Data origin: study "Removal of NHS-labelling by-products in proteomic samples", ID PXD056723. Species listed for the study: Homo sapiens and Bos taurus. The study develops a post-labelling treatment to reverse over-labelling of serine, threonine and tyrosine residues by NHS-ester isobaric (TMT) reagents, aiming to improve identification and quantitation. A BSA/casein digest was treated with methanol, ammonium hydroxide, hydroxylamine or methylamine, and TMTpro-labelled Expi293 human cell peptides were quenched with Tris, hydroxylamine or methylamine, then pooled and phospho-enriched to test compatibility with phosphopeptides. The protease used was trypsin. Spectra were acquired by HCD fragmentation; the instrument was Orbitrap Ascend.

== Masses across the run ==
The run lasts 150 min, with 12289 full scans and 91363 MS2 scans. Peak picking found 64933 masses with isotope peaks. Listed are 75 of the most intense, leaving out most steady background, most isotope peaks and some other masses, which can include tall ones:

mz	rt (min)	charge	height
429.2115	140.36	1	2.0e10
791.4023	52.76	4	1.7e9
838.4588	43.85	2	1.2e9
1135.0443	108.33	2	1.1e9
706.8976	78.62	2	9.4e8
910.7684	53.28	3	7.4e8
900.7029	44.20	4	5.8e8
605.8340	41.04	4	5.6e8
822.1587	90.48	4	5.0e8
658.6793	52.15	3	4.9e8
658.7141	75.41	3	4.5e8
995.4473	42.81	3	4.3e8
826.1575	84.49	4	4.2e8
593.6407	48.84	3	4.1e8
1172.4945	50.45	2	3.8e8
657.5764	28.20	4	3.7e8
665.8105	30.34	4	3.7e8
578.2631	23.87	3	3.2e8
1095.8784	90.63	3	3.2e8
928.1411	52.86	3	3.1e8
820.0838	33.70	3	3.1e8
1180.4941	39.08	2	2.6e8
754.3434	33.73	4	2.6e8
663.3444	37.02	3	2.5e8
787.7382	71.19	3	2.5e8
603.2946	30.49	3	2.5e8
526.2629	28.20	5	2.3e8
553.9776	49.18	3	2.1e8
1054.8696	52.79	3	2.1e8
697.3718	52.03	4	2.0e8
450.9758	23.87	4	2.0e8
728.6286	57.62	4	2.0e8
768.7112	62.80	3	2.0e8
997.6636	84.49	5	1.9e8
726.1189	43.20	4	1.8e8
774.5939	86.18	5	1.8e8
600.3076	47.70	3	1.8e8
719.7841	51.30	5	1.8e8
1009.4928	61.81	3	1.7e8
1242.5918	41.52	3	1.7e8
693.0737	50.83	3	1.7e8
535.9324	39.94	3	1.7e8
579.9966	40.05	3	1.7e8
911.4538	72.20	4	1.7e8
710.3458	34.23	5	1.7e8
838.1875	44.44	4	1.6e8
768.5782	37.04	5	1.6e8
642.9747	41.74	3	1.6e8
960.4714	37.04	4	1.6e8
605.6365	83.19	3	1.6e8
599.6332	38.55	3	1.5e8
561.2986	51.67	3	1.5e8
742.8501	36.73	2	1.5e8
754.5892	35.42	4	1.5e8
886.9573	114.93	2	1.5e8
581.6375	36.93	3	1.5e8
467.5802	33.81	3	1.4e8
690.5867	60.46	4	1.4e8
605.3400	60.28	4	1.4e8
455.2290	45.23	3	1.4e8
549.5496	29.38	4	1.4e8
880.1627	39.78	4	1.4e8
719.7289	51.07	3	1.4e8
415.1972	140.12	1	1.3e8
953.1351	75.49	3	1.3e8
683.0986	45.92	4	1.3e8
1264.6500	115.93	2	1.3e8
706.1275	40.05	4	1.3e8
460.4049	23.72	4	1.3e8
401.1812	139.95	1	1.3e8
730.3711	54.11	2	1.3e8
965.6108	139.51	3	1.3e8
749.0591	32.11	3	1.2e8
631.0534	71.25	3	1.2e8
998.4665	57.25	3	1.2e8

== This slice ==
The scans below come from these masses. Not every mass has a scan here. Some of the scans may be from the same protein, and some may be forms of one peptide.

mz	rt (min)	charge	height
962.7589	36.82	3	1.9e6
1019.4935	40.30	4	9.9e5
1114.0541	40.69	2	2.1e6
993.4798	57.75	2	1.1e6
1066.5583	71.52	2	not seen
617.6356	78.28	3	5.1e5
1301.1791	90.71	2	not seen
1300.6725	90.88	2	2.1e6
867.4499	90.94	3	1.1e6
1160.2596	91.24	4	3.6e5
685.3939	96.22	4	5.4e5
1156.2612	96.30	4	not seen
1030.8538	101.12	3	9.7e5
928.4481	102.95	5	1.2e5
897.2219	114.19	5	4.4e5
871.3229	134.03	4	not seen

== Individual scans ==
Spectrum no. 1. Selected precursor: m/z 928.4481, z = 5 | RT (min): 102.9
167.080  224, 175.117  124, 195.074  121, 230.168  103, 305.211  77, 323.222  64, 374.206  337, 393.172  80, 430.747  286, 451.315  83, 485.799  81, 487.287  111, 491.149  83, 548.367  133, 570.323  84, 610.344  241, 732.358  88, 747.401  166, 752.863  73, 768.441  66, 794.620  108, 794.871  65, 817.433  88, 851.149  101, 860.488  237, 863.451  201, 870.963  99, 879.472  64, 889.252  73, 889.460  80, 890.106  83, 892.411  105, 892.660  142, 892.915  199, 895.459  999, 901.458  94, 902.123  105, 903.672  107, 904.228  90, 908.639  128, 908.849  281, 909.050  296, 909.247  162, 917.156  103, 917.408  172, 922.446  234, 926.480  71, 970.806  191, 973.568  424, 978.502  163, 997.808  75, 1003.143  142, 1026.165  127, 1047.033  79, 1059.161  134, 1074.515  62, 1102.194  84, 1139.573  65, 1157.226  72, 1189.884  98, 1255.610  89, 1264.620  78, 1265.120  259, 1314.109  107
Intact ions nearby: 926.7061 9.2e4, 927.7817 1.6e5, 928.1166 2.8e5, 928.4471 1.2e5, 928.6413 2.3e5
Peak labels: y1 (175.117), y5++ (485.799), y13++ (870.963), y15++ (978.502), y16++ (1047.033), y18++ (1139.573), y24+++ (970.806), b3 (610.344), b4 (747.401), b4++ (374.206), b5 (860.488), b5++ (430.747), b6 (973.568), b6++ (487.287), b10++ (732.358), y14-NH3++ (926.480), b8-H3PO4++ (570.323), precursor-H3PO4^5 (908.639), PS[+79.9663]PE internal (491.149), tag ion (305.211)
Peptide candidates:
- [+304.2071]-SFAHLLPS[+79.9663]PEPS[+79.9663]PEGSYVGQHSQGLGGHYADSYLK[+304.2071]R isolated at M+1, tentative, 60%
- [+304.2071]-SFAHLLPS[+79.9663]PEPSPEGS[+79.9663]YVGQHSQGLGGHYADSYLK[+304.2071]R isolated at M+1, speculative, 20%
- [+304.2071]-SFAHLLPS[+79.9663]PEPSPEGSY[+79.9663]VGQHSQGLGGHYADSYLK[+304.2071]R isolated at M+1, speculative, 5%
Same sequence; the site is what is uncertain.
From: Isoform 2 of Ribonucleoprotein PTB-binding 1 (RAVER1, Q8IY67-2) (or a close relative)

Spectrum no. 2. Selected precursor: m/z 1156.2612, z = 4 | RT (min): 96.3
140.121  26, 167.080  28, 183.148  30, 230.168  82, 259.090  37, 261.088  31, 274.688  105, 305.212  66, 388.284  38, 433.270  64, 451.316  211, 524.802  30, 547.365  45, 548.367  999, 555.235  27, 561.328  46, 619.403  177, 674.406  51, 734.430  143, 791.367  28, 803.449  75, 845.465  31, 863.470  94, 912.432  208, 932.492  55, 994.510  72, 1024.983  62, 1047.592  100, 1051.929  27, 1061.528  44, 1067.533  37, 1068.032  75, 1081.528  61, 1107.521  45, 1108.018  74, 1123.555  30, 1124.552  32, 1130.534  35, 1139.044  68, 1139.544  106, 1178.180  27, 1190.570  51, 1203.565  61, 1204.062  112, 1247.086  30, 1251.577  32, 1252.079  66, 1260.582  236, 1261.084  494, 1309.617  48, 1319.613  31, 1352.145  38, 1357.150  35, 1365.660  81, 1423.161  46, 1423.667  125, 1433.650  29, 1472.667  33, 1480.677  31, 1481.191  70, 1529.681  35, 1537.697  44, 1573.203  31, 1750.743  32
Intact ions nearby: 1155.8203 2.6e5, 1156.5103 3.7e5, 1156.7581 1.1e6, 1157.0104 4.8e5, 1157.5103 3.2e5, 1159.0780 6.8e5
Peak labels: y1 (451.316), y2 (548.367), y2++ (274.688), y3 (619.403), y4 (734.430), y5 (863.470), y6 (994.510), y7 (1123.555), y15++ (1051.929), b1 (433.270), b2 (561.328), b3 (674.406), b4 (803.449), b5 (932.492), b6 (1061.528), b7 (1190.570), b8 (1319.613), b9 (1433.650), b12++ (912.432), b14++ (1024.983), b15++ (1081.528), b16++ (1139.044), b17++ (1203.565), b18++ (1260.582), b20++ (1365.660), b21++ (1423.161), b22++ (1480.677), b23++ (1537.697), y5-H2O (845.465), y23-H3PO4++ (1472.667), b16-NH3++ (1130.534), b18-H2O++ (1251.577), b18-NH3++ (1252.079), b20-NH3++ (1357.150), EE internal (259.090), EM internal (261.088), PLDDN internal (555.235), tag ion (305.212), y7 M+1 (1124.552), b16++ M+1 (1139.544), b17++ M+1 (1204.062), b18++ M+1 (1261.084), b21++ M+1 (1423.667), b22++ M+1 (1481.191)
Peptide candidates:
- [+304.2071]-QQLEEEEENFSRPQIDENPLDDNS[+79.9663]EEEMEDAPK[+304.2071], firm, 99%
From: DnaJ homolog subfamily C member 21 (DNAJC21, Q5F1R6)

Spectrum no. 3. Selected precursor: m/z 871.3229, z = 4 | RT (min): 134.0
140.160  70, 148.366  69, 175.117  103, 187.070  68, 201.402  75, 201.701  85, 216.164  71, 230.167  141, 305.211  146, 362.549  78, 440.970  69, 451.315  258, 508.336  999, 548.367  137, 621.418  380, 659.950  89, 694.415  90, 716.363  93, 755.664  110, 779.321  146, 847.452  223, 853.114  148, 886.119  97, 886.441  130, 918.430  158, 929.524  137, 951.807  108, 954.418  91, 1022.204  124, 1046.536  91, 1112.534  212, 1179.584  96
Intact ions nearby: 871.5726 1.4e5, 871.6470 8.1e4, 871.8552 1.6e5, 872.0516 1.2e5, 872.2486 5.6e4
Peak labels: no ion series assigned
Peptide candidates: unassigned

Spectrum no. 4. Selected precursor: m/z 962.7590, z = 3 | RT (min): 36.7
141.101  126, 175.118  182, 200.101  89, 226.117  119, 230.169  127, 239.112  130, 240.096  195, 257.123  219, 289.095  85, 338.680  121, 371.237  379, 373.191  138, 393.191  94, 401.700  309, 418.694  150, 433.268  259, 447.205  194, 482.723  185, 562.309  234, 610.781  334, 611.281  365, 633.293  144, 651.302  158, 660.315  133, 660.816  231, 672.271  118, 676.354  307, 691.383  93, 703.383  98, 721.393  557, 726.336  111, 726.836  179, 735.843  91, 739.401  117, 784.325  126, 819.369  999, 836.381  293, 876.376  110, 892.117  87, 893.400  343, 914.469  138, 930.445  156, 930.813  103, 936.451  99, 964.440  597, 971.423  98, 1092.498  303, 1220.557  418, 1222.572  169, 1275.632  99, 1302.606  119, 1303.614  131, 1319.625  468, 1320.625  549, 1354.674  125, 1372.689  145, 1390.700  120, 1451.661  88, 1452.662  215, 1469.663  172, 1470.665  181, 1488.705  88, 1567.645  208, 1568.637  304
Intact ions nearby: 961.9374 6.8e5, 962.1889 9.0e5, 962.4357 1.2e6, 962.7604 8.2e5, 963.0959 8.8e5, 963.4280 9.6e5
Peak labels: y1 (175.118), y3 (371.237), y7 (819.369), y15 (1567.645), y15++ (784.325), b1 (433.268), b2 (562.309), b3 (676.354), b4 (836.381), b5 (893.400), b6 (964.440), b7 (1092.498), b8 (1220.557), b9 (1319.625), y7-H3PO4 (721.393), y15-H3PO4 (1469.663), b5-NH3 (876.376), b9-NH3 (1302.606), a6 (936.451), AQ internal (200.101), PAG internal (226.117), QQ internal (257.123), C[+57.0215]GA internal (289.095), b9-NH3 M+1 (1303.614), b9 M+1 (1320.625), y15-H3PO4 M+1 (1470.665), y15 M+1 (1568.637)
Peptide candidates:
- [+304.2071]-QENC[+57.0215]GAQQVPAGPGTST[+79.9663]PPSS[+79.9663]PVR, tentative, 50%
- [+304.2071]-QENC[+57.0215]GAQQVPAGPGTS[+79.9663]TPPSS[+79.9663]PVR, speculative, 25%
- [+304.2071]-QENC[+57.0215]GAQQVPAGPGT[+79.9663]STPPSS[+79.9663]PVR, speculative, 10%
- [+304.2071]-QENC[+57.0215]GAQQVPAGPGTST[+79.9663]PPS[+79.9663]SPVR, speculative, 5%
Same sequence; the site is what is uncertain.
From: tRNA-dihydrouridine(47) synthase [NAD(P)(+)]-like (DUS3L, Q96G46)

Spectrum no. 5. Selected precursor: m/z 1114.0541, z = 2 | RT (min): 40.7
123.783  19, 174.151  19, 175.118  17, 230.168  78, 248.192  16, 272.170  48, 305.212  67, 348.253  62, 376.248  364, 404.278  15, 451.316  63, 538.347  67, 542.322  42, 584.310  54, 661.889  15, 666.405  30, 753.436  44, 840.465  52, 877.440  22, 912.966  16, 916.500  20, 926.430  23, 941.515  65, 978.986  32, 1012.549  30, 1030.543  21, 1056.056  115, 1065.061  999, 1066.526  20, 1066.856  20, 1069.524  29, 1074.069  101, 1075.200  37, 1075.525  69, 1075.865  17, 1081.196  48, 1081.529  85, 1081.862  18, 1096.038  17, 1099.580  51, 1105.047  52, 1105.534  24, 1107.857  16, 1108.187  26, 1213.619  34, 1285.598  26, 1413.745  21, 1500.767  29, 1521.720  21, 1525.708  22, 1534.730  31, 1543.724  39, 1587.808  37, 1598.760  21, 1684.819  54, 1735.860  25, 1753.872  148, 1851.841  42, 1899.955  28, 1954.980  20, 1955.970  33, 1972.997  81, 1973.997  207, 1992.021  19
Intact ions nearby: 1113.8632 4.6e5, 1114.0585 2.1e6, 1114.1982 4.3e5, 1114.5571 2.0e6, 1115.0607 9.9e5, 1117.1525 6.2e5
Peak labels: y1 (451.316), y2 (538.347), y3 (666.405), y4 (753.436), y5 (840.465), y6 (941.515), y7 (1012.549), y8 (1099.580), y9 (1213.619), y11 (1413.745), y12 (1500.767), y13 (1587.808), y15 (1851.841), y15++ (926.430), b1 (376.248), y15-H3PO4 (1753.872), y15-H3PO4++ (877.440), b3-H3PO4 (542.322), b7-H3PO4 (916.500), b8-H3PO4 (1030.543), a1 (348.253), precursor-H3PO4++ (1065.061), precursor-H2O++ (1105.047), precursor-NH3++ (1105.534), tag ion (305.212)
Peptide candidates:
- [+304.2071]-APS[+79.9663]SSSLNSATSSQSK[+304.2071], good, 95%
From: DnaJ homolog subfamily C member 21 (DNAJC21, Q5F1R6)

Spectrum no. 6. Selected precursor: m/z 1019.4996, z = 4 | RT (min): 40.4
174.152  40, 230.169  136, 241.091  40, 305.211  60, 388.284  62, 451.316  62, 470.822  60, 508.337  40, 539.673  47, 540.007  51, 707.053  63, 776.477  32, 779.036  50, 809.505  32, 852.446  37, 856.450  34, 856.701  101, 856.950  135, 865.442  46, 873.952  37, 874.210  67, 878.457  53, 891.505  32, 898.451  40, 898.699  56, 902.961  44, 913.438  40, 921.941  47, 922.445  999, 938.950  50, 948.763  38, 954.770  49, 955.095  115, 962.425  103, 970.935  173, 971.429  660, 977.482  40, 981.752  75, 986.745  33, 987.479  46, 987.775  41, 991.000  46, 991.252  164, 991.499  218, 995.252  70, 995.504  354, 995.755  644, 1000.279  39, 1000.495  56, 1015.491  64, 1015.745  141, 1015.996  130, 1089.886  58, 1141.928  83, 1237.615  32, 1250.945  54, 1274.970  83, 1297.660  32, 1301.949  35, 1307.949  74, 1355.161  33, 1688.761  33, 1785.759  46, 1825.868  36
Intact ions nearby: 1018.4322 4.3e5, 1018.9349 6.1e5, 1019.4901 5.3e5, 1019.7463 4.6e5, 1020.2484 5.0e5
Peak labels: y18++ (922.445), y20++ (1015.491), y18-H2O (1825.868), y18-H2O++ (913.438), y20++ M+1 (1015.996)
Peptide candidates:
- [+304.2071]-DLLLPESC[+57.0215]TGPPQGQM[+15.9949]EGAGAPGRGASEGLPRMC[+57.0215]TR isolated at M+1, tentative, 45%
- [+304.2071]-ALGIQPPSC[+57.0215]SREEQGASQHDDRASQDWDVVK[+304.2071], speculative, 15%
- [+304.2071]-DLLLPESC[+57.0215]TGPPQGQMEGAGAPGRGASEGLPRM[+15.9949]C[+57.0215]TR isolated at M+1, speculative, 5%
From: Retinoic acid-induced protein 1 (RAI1, Q7Z5J4), if the peptide is right

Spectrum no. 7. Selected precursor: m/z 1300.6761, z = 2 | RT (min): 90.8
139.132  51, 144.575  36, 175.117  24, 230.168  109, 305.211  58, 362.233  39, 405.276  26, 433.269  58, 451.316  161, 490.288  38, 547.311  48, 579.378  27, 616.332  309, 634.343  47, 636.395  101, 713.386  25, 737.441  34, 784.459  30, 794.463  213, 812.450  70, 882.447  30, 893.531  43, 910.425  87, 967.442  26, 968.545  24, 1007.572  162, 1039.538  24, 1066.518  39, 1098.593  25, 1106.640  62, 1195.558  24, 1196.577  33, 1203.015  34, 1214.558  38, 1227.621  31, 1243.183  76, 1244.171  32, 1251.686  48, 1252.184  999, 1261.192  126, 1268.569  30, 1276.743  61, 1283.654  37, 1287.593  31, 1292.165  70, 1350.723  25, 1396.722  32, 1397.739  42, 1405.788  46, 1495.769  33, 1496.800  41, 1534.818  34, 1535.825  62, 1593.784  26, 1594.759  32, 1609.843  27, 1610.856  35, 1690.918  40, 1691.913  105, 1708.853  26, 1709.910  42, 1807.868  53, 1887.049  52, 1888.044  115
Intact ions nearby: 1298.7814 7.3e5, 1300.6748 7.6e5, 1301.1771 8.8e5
Peak labels: y1 (451.316), y2 (579.378), y3 (636.395), y4 (737.441), y5 (794.463), y6 (893.531), y7 (1007.572), y8 (1106.640), y10 (1276.743), y11 (1405.788), y12 (1534.818), y14 (1690.918), y16 (1887.049), b1 (362.233), b2 (433.269), b3 (490.288), b4 (547.311), b7 (910.425), b8 (967.442), b9 (1066.518), b10 (1195.558), b14 (1593.784), b5-H3PO4 (616.332), b6-H3PO4 (713.386), b7-H3PO4 (812.450), b9-H3PO4 (968.545), b12-H3PO4 (1283.654), b13-H3PO4 (1396.722), b15-H3PO4 (1609.843), a2 (405.276), precursor-H3PO4++ (1251.686), precursor-NH3++ (1292.165), tag ion (305.211), y12 M+1 (1535.825), b15-H3PO4 M+1 (1610.856), y16 M+1 (1888.044)
Peptide candidates:
- [+304.2071]-GAGGS[+79.9663]PVGVEEGLVNVGTGQK[+304.2071], firm, 99%
From: Retinoic acid-induced protein 1 (RAI1, Q7Z5J4)

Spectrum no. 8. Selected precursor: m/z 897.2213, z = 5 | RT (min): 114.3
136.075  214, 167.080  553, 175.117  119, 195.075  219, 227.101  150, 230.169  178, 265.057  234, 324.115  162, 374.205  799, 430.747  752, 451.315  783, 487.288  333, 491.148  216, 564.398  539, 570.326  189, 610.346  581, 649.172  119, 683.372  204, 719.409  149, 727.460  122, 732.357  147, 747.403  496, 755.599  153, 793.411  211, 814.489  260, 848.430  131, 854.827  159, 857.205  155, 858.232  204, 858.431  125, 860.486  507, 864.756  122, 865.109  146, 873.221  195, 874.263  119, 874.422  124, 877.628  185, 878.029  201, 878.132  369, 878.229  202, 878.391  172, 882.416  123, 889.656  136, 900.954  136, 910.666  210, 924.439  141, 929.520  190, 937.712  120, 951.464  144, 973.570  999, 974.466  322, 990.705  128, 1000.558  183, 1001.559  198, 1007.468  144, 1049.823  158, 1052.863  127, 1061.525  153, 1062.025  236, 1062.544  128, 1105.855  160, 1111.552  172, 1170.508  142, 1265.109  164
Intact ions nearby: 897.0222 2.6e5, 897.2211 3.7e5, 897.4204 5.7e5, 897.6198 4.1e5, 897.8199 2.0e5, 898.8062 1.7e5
Peak labels: y1 (451.315), y2 (564.398), y3 (727.460), y4 (814.489), y5 (929.520), y6 (1000.558), y17++ (1061.525), b3 (610.346), b4 (747.403), b4++ (374.205), b5 (860.486), b5++ (430.747), b6 (973.570), b6++ (487.288), b10++ (732.357), y13-NH3++ (848.430), b8-H3PO4++ (570.326), b10-H3PO4++ (683.372), a4 (719.409), PE internal (227.101), PS[+79.9663] internal (265.057), PS[+79.9663]PE internal (491.148), Imm-Y (136.075), y6 M+1 (1001.559), y17++ M+1 (1062.025)
Peptide candidates:
- [+304.2071]-SFAHLLPS[+79.9663]PEPS[+79.9663]PEGSYVGQHSQGLGGHYADSYLK[+304.2071] isolated at M+1, tentative, 45%
- [+304.2071]-SFAHLLPS[+79.9663]PEPS[+79.9663]PEGSYVGQHSQ[+0.9840]GLGGHYADSYLK[+304.2071], speculative, 15%
- [+304.2071]-SFAHLLPS[+79.9663]PEPSPEGS[+79.9663]YVGQHSQGLGGHYADSYLK[+304.2071] isolated at M+1, speculative, 10%
- [+304.2071]-SFAHLLPS[+79.9663]PEPS[+79.9663]PEGSYVGQ[+0.9840]HSQGLGGHYADSYLK[+304.2071], speculative, 10%
From: Isoform 2 of Ribonucleoprotein PTB-binding 1 (RAVER1, Q8IY67-2) (or a close relative), if the peptide is right

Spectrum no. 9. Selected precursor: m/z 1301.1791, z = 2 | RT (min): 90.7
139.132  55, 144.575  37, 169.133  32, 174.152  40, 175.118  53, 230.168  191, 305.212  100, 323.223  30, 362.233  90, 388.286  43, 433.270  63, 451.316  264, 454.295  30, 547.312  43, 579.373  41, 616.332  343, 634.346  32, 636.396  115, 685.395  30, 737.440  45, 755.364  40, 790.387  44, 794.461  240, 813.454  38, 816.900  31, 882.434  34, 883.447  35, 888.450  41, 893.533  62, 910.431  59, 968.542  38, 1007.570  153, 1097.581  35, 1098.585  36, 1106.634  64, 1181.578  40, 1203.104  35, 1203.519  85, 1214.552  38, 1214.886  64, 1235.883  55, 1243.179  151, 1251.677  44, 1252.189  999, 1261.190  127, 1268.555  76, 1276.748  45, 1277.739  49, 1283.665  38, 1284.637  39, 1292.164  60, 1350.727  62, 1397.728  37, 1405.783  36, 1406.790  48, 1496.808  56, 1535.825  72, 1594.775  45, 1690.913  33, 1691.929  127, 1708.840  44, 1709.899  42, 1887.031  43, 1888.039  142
Peak labels: y1 (451.316), y2 (579.373), y3 (636.396), y4 (737.440), y5 (794.461), y6 (893.533), y7 (1007.570), y8 (1106.634), y10 (1276.748), y11 (1405.783), y14 (1690.913), y16 (1887.031), b1 (362.233), b2 (433.270), b4 (547.312), b7 (910.431), b5-H3PO4 (616.332), b9-H3PO4 (968.542), b10-H3PO4 (1097.581), a7 (882.434), precursor-H3PO4++ (1251.677), precursor-NH3++ (1292.164), tag ion (305.212), b10-H3PO4 M+1 (1098.585), precursor-H3PO4++ M+1 (1252.189), y11 M+1 (1406.790), y14 M+1 (1691.929), y16 M+1 (1888.039)
Peptide candidates:
- [+304.2071]-GAGGS[+79.9663]PVGVEEGLVNVGTGQK[+304.2071] isolated at M+1, firm, 99%
From: Retinoic acid-induced protein 1 (RAI1, Q7Z5J4)

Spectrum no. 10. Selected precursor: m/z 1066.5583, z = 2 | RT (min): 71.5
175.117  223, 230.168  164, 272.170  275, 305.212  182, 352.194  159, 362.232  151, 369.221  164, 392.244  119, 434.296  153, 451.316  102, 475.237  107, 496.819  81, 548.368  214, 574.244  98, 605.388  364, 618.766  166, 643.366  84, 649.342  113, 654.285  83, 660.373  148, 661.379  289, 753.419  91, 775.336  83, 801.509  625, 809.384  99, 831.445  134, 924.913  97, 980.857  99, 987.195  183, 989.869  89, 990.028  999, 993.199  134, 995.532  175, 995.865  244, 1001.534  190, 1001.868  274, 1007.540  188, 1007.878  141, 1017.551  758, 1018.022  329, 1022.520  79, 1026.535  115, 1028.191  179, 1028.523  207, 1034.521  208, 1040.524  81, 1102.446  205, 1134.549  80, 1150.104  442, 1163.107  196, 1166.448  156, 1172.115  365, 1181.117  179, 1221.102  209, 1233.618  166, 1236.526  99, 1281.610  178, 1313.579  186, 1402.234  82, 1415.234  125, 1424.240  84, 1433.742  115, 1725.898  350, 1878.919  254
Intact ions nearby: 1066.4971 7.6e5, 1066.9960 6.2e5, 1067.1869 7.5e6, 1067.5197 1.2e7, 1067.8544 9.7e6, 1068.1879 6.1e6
Peak labels: y1 (451.316), y2 (548.368), y3 (605.388), y5 (801.509), b1 (392.244), b4 (649.342), b6-H3PO4 (831.445), b9-H3PO4 (1134.549), b10-H3PO4 (1233.618), b10-H2O (1313.579), tag ion (305.212)
Peptide candidates:
- [+304.2071]-SAADS[+79.9663]ISESVPVGPK[+304.2071], fair, 80%
- [+304.2071]-SAADSIS[+79.9663]ESVPVGPK[+304.2071], speculative, 10%
Same sequence; the site is what is uncertain.
From: Ubiquitin carboxyl-terminal hydrolase 5 (USP5, P45974)

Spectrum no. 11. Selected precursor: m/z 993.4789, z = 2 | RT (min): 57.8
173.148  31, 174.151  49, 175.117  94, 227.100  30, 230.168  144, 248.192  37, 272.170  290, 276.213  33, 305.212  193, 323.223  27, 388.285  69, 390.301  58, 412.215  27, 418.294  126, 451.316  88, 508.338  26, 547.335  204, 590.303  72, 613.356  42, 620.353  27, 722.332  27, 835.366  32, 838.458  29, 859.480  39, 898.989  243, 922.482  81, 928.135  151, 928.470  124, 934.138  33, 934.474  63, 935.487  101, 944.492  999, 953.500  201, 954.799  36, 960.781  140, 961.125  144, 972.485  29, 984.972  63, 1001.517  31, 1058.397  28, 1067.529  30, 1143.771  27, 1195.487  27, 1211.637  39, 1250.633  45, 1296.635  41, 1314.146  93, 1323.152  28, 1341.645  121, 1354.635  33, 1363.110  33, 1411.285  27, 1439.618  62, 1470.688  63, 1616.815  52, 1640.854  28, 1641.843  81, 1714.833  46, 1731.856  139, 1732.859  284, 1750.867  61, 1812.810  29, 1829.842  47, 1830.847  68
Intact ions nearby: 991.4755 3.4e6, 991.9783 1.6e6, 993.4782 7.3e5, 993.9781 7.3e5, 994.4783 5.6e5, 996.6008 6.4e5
Peak labels: y1 (175.117), y2 (272.170), y12 (1439.618), b1 (418.294), b2 (547.335), b5 (859.480), y12-H3PO4 (1341.645), y13-H3PO4 (1470.688), b12-H3PO4 (1616.815), a1 (390.301), precursor-H3PO4++ (944.492), precursor-NH3++ (984.972), PTNV internal (412.215), tag ion (305.212)
Peptide candidates:
- [+304.2071]-LEPTNVQTVTC[+57.0215]S[+79.9663]PR, fair, 80%
- [+304.2071]-LEPTNVQT[+79.9663]VTC[+57.0215]SPR, speculative, 5%
Same sequence; the site is what is uncertain.
From: Cell division control protein 6 homolog (CDC6, Q99741)

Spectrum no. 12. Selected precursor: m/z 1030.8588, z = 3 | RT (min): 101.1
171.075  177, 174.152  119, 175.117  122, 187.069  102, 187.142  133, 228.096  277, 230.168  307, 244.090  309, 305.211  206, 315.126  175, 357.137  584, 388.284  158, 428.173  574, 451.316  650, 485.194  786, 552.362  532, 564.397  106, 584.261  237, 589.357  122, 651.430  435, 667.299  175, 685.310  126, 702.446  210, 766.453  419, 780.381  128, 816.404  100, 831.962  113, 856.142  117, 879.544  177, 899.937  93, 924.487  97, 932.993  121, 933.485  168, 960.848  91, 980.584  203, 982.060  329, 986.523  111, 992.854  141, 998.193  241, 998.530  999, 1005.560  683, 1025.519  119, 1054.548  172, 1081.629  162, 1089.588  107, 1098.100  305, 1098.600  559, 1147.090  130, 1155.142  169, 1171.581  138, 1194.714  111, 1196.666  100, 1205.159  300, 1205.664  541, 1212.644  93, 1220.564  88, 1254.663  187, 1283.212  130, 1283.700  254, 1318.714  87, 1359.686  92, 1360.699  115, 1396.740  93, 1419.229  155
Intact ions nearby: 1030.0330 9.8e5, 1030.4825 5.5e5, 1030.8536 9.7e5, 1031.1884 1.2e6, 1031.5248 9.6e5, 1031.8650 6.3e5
Peak labels: y1 (451.316), y2 (552.362), y3 (651.430), y4 (766.453), y5 (879.544), y6 (980.584), y7 (1081.629), y8 (1194.714), y15++ (1054.548), y17++ (1147.090), b2 (171.075), b3 (228.096), b4 (357.137), b5 (428.173), b6 (485.194), b7 (584.261), b8 (685.310), b23++ (1220.564), y12-H3PO4++ (831.962), y15-H3PO4++ (1005.560), y17-H3PO4++ (1098.100), y19-H3PO4++ (1205.159), y21-H3PO4++ (1283.212), y22-H3PO4++ (1318.714), b8-H2O (667.299), b9-H2O (780.381), b18-H3PO4++ (899.937), b23-H3PO4++ (1171.581), precursor-H3PO4+++ (998.193), GE internal (187.069), QD internal (244.090), GGEA internal (315.126), tag ion (305.211), y17-H3PO4++ M+1 (1098.600), y19-H3PO4++ M+1 (1205.664)
Peptide candidates:
- [+42.0106]-AGGEAGVTLGQPHLS[+79.9663]RQDLTTLDVTK[+304.2071], firm, 99%
From: Eukaryotic translation initiation factor 2 subunit 3 (EIF2S3, P41091) (or a close relative)

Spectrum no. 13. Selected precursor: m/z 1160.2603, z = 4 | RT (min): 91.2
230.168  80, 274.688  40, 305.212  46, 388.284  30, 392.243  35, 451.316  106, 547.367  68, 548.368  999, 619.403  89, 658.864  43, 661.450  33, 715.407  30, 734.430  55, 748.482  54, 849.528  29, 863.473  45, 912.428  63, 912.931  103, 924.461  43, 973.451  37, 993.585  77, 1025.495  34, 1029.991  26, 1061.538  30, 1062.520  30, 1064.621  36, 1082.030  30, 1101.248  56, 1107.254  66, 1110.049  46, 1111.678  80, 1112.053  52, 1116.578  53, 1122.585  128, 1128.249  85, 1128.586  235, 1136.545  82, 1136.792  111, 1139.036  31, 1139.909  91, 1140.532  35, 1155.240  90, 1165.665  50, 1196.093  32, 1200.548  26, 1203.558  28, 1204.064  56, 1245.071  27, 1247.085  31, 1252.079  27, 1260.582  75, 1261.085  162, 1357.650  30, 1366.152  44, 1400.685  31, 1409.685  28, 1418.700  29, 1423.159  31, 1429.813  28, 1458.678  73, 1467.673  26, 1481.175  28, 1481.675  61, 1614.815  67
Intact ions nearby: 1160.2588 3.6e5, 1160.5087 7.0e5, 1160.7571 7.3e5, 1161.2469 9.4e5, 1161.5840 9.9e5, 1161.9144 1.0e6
Against scan 2, the neutral mass is about 16.00 Da heavier. The peaks in common include that scan's b18++, b21++, y1, y2, y2++, y3, y4 and y5.
Peak labels: y1 (451.316), y2 (548.368), y2++ (274.688), y3 (619.403), y4 (734.430), y5 (863.473), b6 (1061.538), b12++ (912.428), b16++ (1139.036), b17++ (1203.558), b18++ (1260.582), b21++ (1423.159), b18-NH3++ (1252.079), tag ion (305.212), b12++ M+1 (912.931), b17++ M+1 (1204.064), b18++ M+1 (1261.085)
Peptide candidates:
- [+304.2071]-QQLEEEEENFSRPQIDENPLDDNS[+79.9663]EEEM[+15.9949]EDAPK[+304.2071], good, 90%
From: DnaJ homolog subfamily C member 21 (DNAJC21, Q5F1R6)

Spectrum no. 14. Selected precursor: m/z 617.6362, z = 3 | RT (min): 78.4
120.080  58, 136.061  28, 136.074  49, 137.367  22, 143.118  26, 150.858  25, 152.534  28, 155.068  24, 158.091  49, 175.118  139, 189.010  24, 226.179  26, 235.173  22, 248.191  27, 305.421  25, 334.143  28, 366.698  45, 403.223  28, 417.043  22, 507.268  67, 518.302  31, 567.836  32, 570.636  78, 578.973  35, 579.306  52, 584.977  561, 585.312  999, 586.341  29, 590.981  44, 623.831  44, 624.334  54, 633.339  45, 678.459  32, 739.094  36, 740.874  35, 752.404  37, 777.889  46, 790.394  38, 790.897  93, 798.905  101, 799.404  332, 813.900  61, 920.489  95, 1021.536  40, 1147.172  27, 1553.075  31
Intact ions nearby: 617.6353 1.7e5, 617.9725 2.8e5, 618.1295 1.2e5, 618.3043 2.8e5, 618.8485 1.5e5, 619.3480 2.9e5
Peak labels: y1 (175.118), y4 (518.302), y6 (752.404), y8 (920.489), y9 (1021.536), b2 (507.268), y1-NH3 (158.091), y7-H2O++ (403.223), y11-H3PO4++ (623.831), b4-H3PO4++ (366.698), precursor-H3PO4+++ (584.977), Imm-F (120.080), precursor-H3PO4+++ M+1 (585.312), y11-H3PO4++ M+1 (624.334)
Peptide candidates:
- [+304.2071]-SDS[+79.9663]RTPAFSPFVR, firm, 98%
From: Retinoic acid-induced protein 1 (RAI1, Q7Z5J4)

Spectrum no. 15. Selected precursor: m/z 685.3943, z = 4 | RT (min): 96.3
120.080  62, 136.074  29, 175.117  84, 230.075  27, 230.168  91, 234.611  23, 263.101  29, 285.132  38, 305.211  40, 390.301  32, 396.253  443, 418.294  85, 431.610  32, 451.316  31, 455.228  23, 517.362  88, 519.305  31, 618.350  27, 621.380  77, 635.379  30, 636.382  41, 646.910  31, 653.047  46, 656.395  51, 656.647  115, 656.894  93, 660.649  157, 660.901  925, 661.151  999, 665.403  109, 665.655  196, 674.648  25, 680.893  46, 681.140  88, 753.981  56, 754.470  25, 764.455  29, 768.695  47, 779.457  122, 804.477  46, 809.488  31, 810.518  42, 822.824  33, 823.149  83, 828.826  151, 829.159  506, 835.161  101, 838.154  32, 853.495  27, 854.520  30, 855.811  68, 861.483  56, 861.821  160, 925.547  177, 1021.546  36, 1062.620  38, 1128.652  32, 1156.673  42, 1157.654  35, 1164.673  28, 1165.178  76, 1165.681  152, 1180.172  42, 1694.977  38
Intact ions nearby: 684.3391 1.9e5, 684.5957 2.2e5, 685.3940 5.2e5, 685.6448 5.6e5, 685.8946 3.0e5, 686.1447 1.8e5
Peak labels: y1 (175.117), y4++ (396.253), b1 (418.294), b2 (517.362), b4 (779.457), b6 (1021.546), y6-H3PO4++ (646.910), y8-H3PO4++ (753.981), y9-H3PO4++ (810.518), y13-H3PO4++ (1062.620), b11-H3PO4++ (925.547), a1 (390.301), precursor-H3PO4++++ (660.901), precursor-H2O++++ (680.893), precursor-NH3++++ (681.140), Imm-F (120.080), tag ion (305.211), precursor-H3PO4++++ M+1 (661.151)
Peptide candidates:
- [+304.2071]-LVFDNQLTIK[+304.2071]S[+79.9663]PSK[+304.2071]R, firm, 98%
From: Cell division control protein 6 homolog (CDC6, Q99741)

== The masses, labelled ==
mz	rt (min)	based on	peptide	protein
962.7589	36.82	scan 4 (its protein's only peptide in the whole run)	[+304.2071]-QENC[+57.0215]GAQQVPAGPGTST[+79.9663]PPSS[+79.9663]PVR (site uncertain)	DUS3L (rests on one peptide)
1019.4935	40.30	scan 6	[+304.2071]-DLLLPESC[+57.0215]TGPPQGQM[+15.9949]EGAGAPGRGASEGLPRMC[+57.0215]TR isolated at M+1 (only a guess)	RAI1, if the peptide is right
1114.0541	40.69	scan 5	[+304.2071]-APS[+79.9663]SSSLNSATSSQSK[+304.2071]	DNAJC21
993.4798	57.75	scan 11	[+304.2071]-LEPTNVQTVTC[+57.0215]S[+79.9663]PR (site uncertain)	CDC6
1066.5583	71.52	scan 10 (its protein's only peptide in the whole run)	[+304.2071]-SAADS[+79.9663]ISESVPVGPK[+304.2071] (site uncertain)	USP5 (rests on one peptide)
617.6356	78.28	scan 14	[+304.2071]-SDS[+79.9663]RTPAFSPFVR	RAI1
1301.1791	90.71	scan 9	[+304.2071]-GAGGS[+79.9663]PVGVEEGLVNVGTGQK[+304.2071] isolated at M+1	RAI1
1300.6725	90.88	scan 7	[+304.2071]-GAGGS[+79.9663]PVGVEEGLVNVGTGQK[+304.2071]	RAI1
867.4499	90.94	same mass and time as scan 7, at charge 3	[+304.2071]-GAGGS[+79.9663]PVGVEEGLVNVGTGQK[+304.2071]	RAI1
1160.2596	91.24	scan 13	[+304.2071]-QQLEEEEENFSRPQIDENPLDDNS[+79.9663]EEEM[+15.9949]EDAPK[+304.2071]	DNAJC21
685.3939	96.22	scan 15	[+304.2071]-LVFDNQLTIK[+304.2071]S[+79.9663]PSK[+304.2071]R	CDC6
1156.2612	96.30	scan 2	[+304.2071]-QQLEEEEENFSRPQIDENPLDDNS[+79.9663]EEEMEDAPK[+304.2071]	DNAJC21
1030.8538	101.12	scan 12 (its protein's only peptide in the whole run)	[+42.0106]-AGGEAGVTLGQPHLS[+79.9663]RQDLTTLDVTK[+304.2071]	EIF2S3 (or a close relative) (rests on one peptide)
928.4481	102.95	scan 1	[+304.2071]-SFAHLLPS[+79.9663]PEPS[+79.9663]PEGSYVGQHSQGLGGHYADSYLK[+304.2071]R isolated at M+1 (site uncertain)	RAVER1 (or a close relative)
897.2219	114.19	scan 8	[+304.2071]-SFAHLLPS[+79.9663]PEPS[+79.9663]PEGSYVGQHSQGLGGHYADSYLK[+304.2071] isolated at M+1 (only a guess)	RAVER1 (or a close relative), if the peptide is right
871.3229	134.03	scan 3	unknown	-

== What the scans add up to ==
- Scans 2, 5 and 13: 2 peptides of DnaJ homolog subfamily C member 21 (DNAJC21, Q5F1R6). These scans cover residues 347-379 and 509-524 of its 531 residues.
- Scans 7, 9 and 14: 2 peptides of Retinoic acid-induced protein 1 (RAI1, Q7Z5J4). These scans cover residues 1370-1390 and 1588-1600 of its 1906 residues. Scan 6 may belong here too.
- Scans 11 and 15: 2 peptides of Cell division control protein 6 homolog (CDC6, Q99741). These scans cover residues 34-47 and 96-110 of its 560 residues.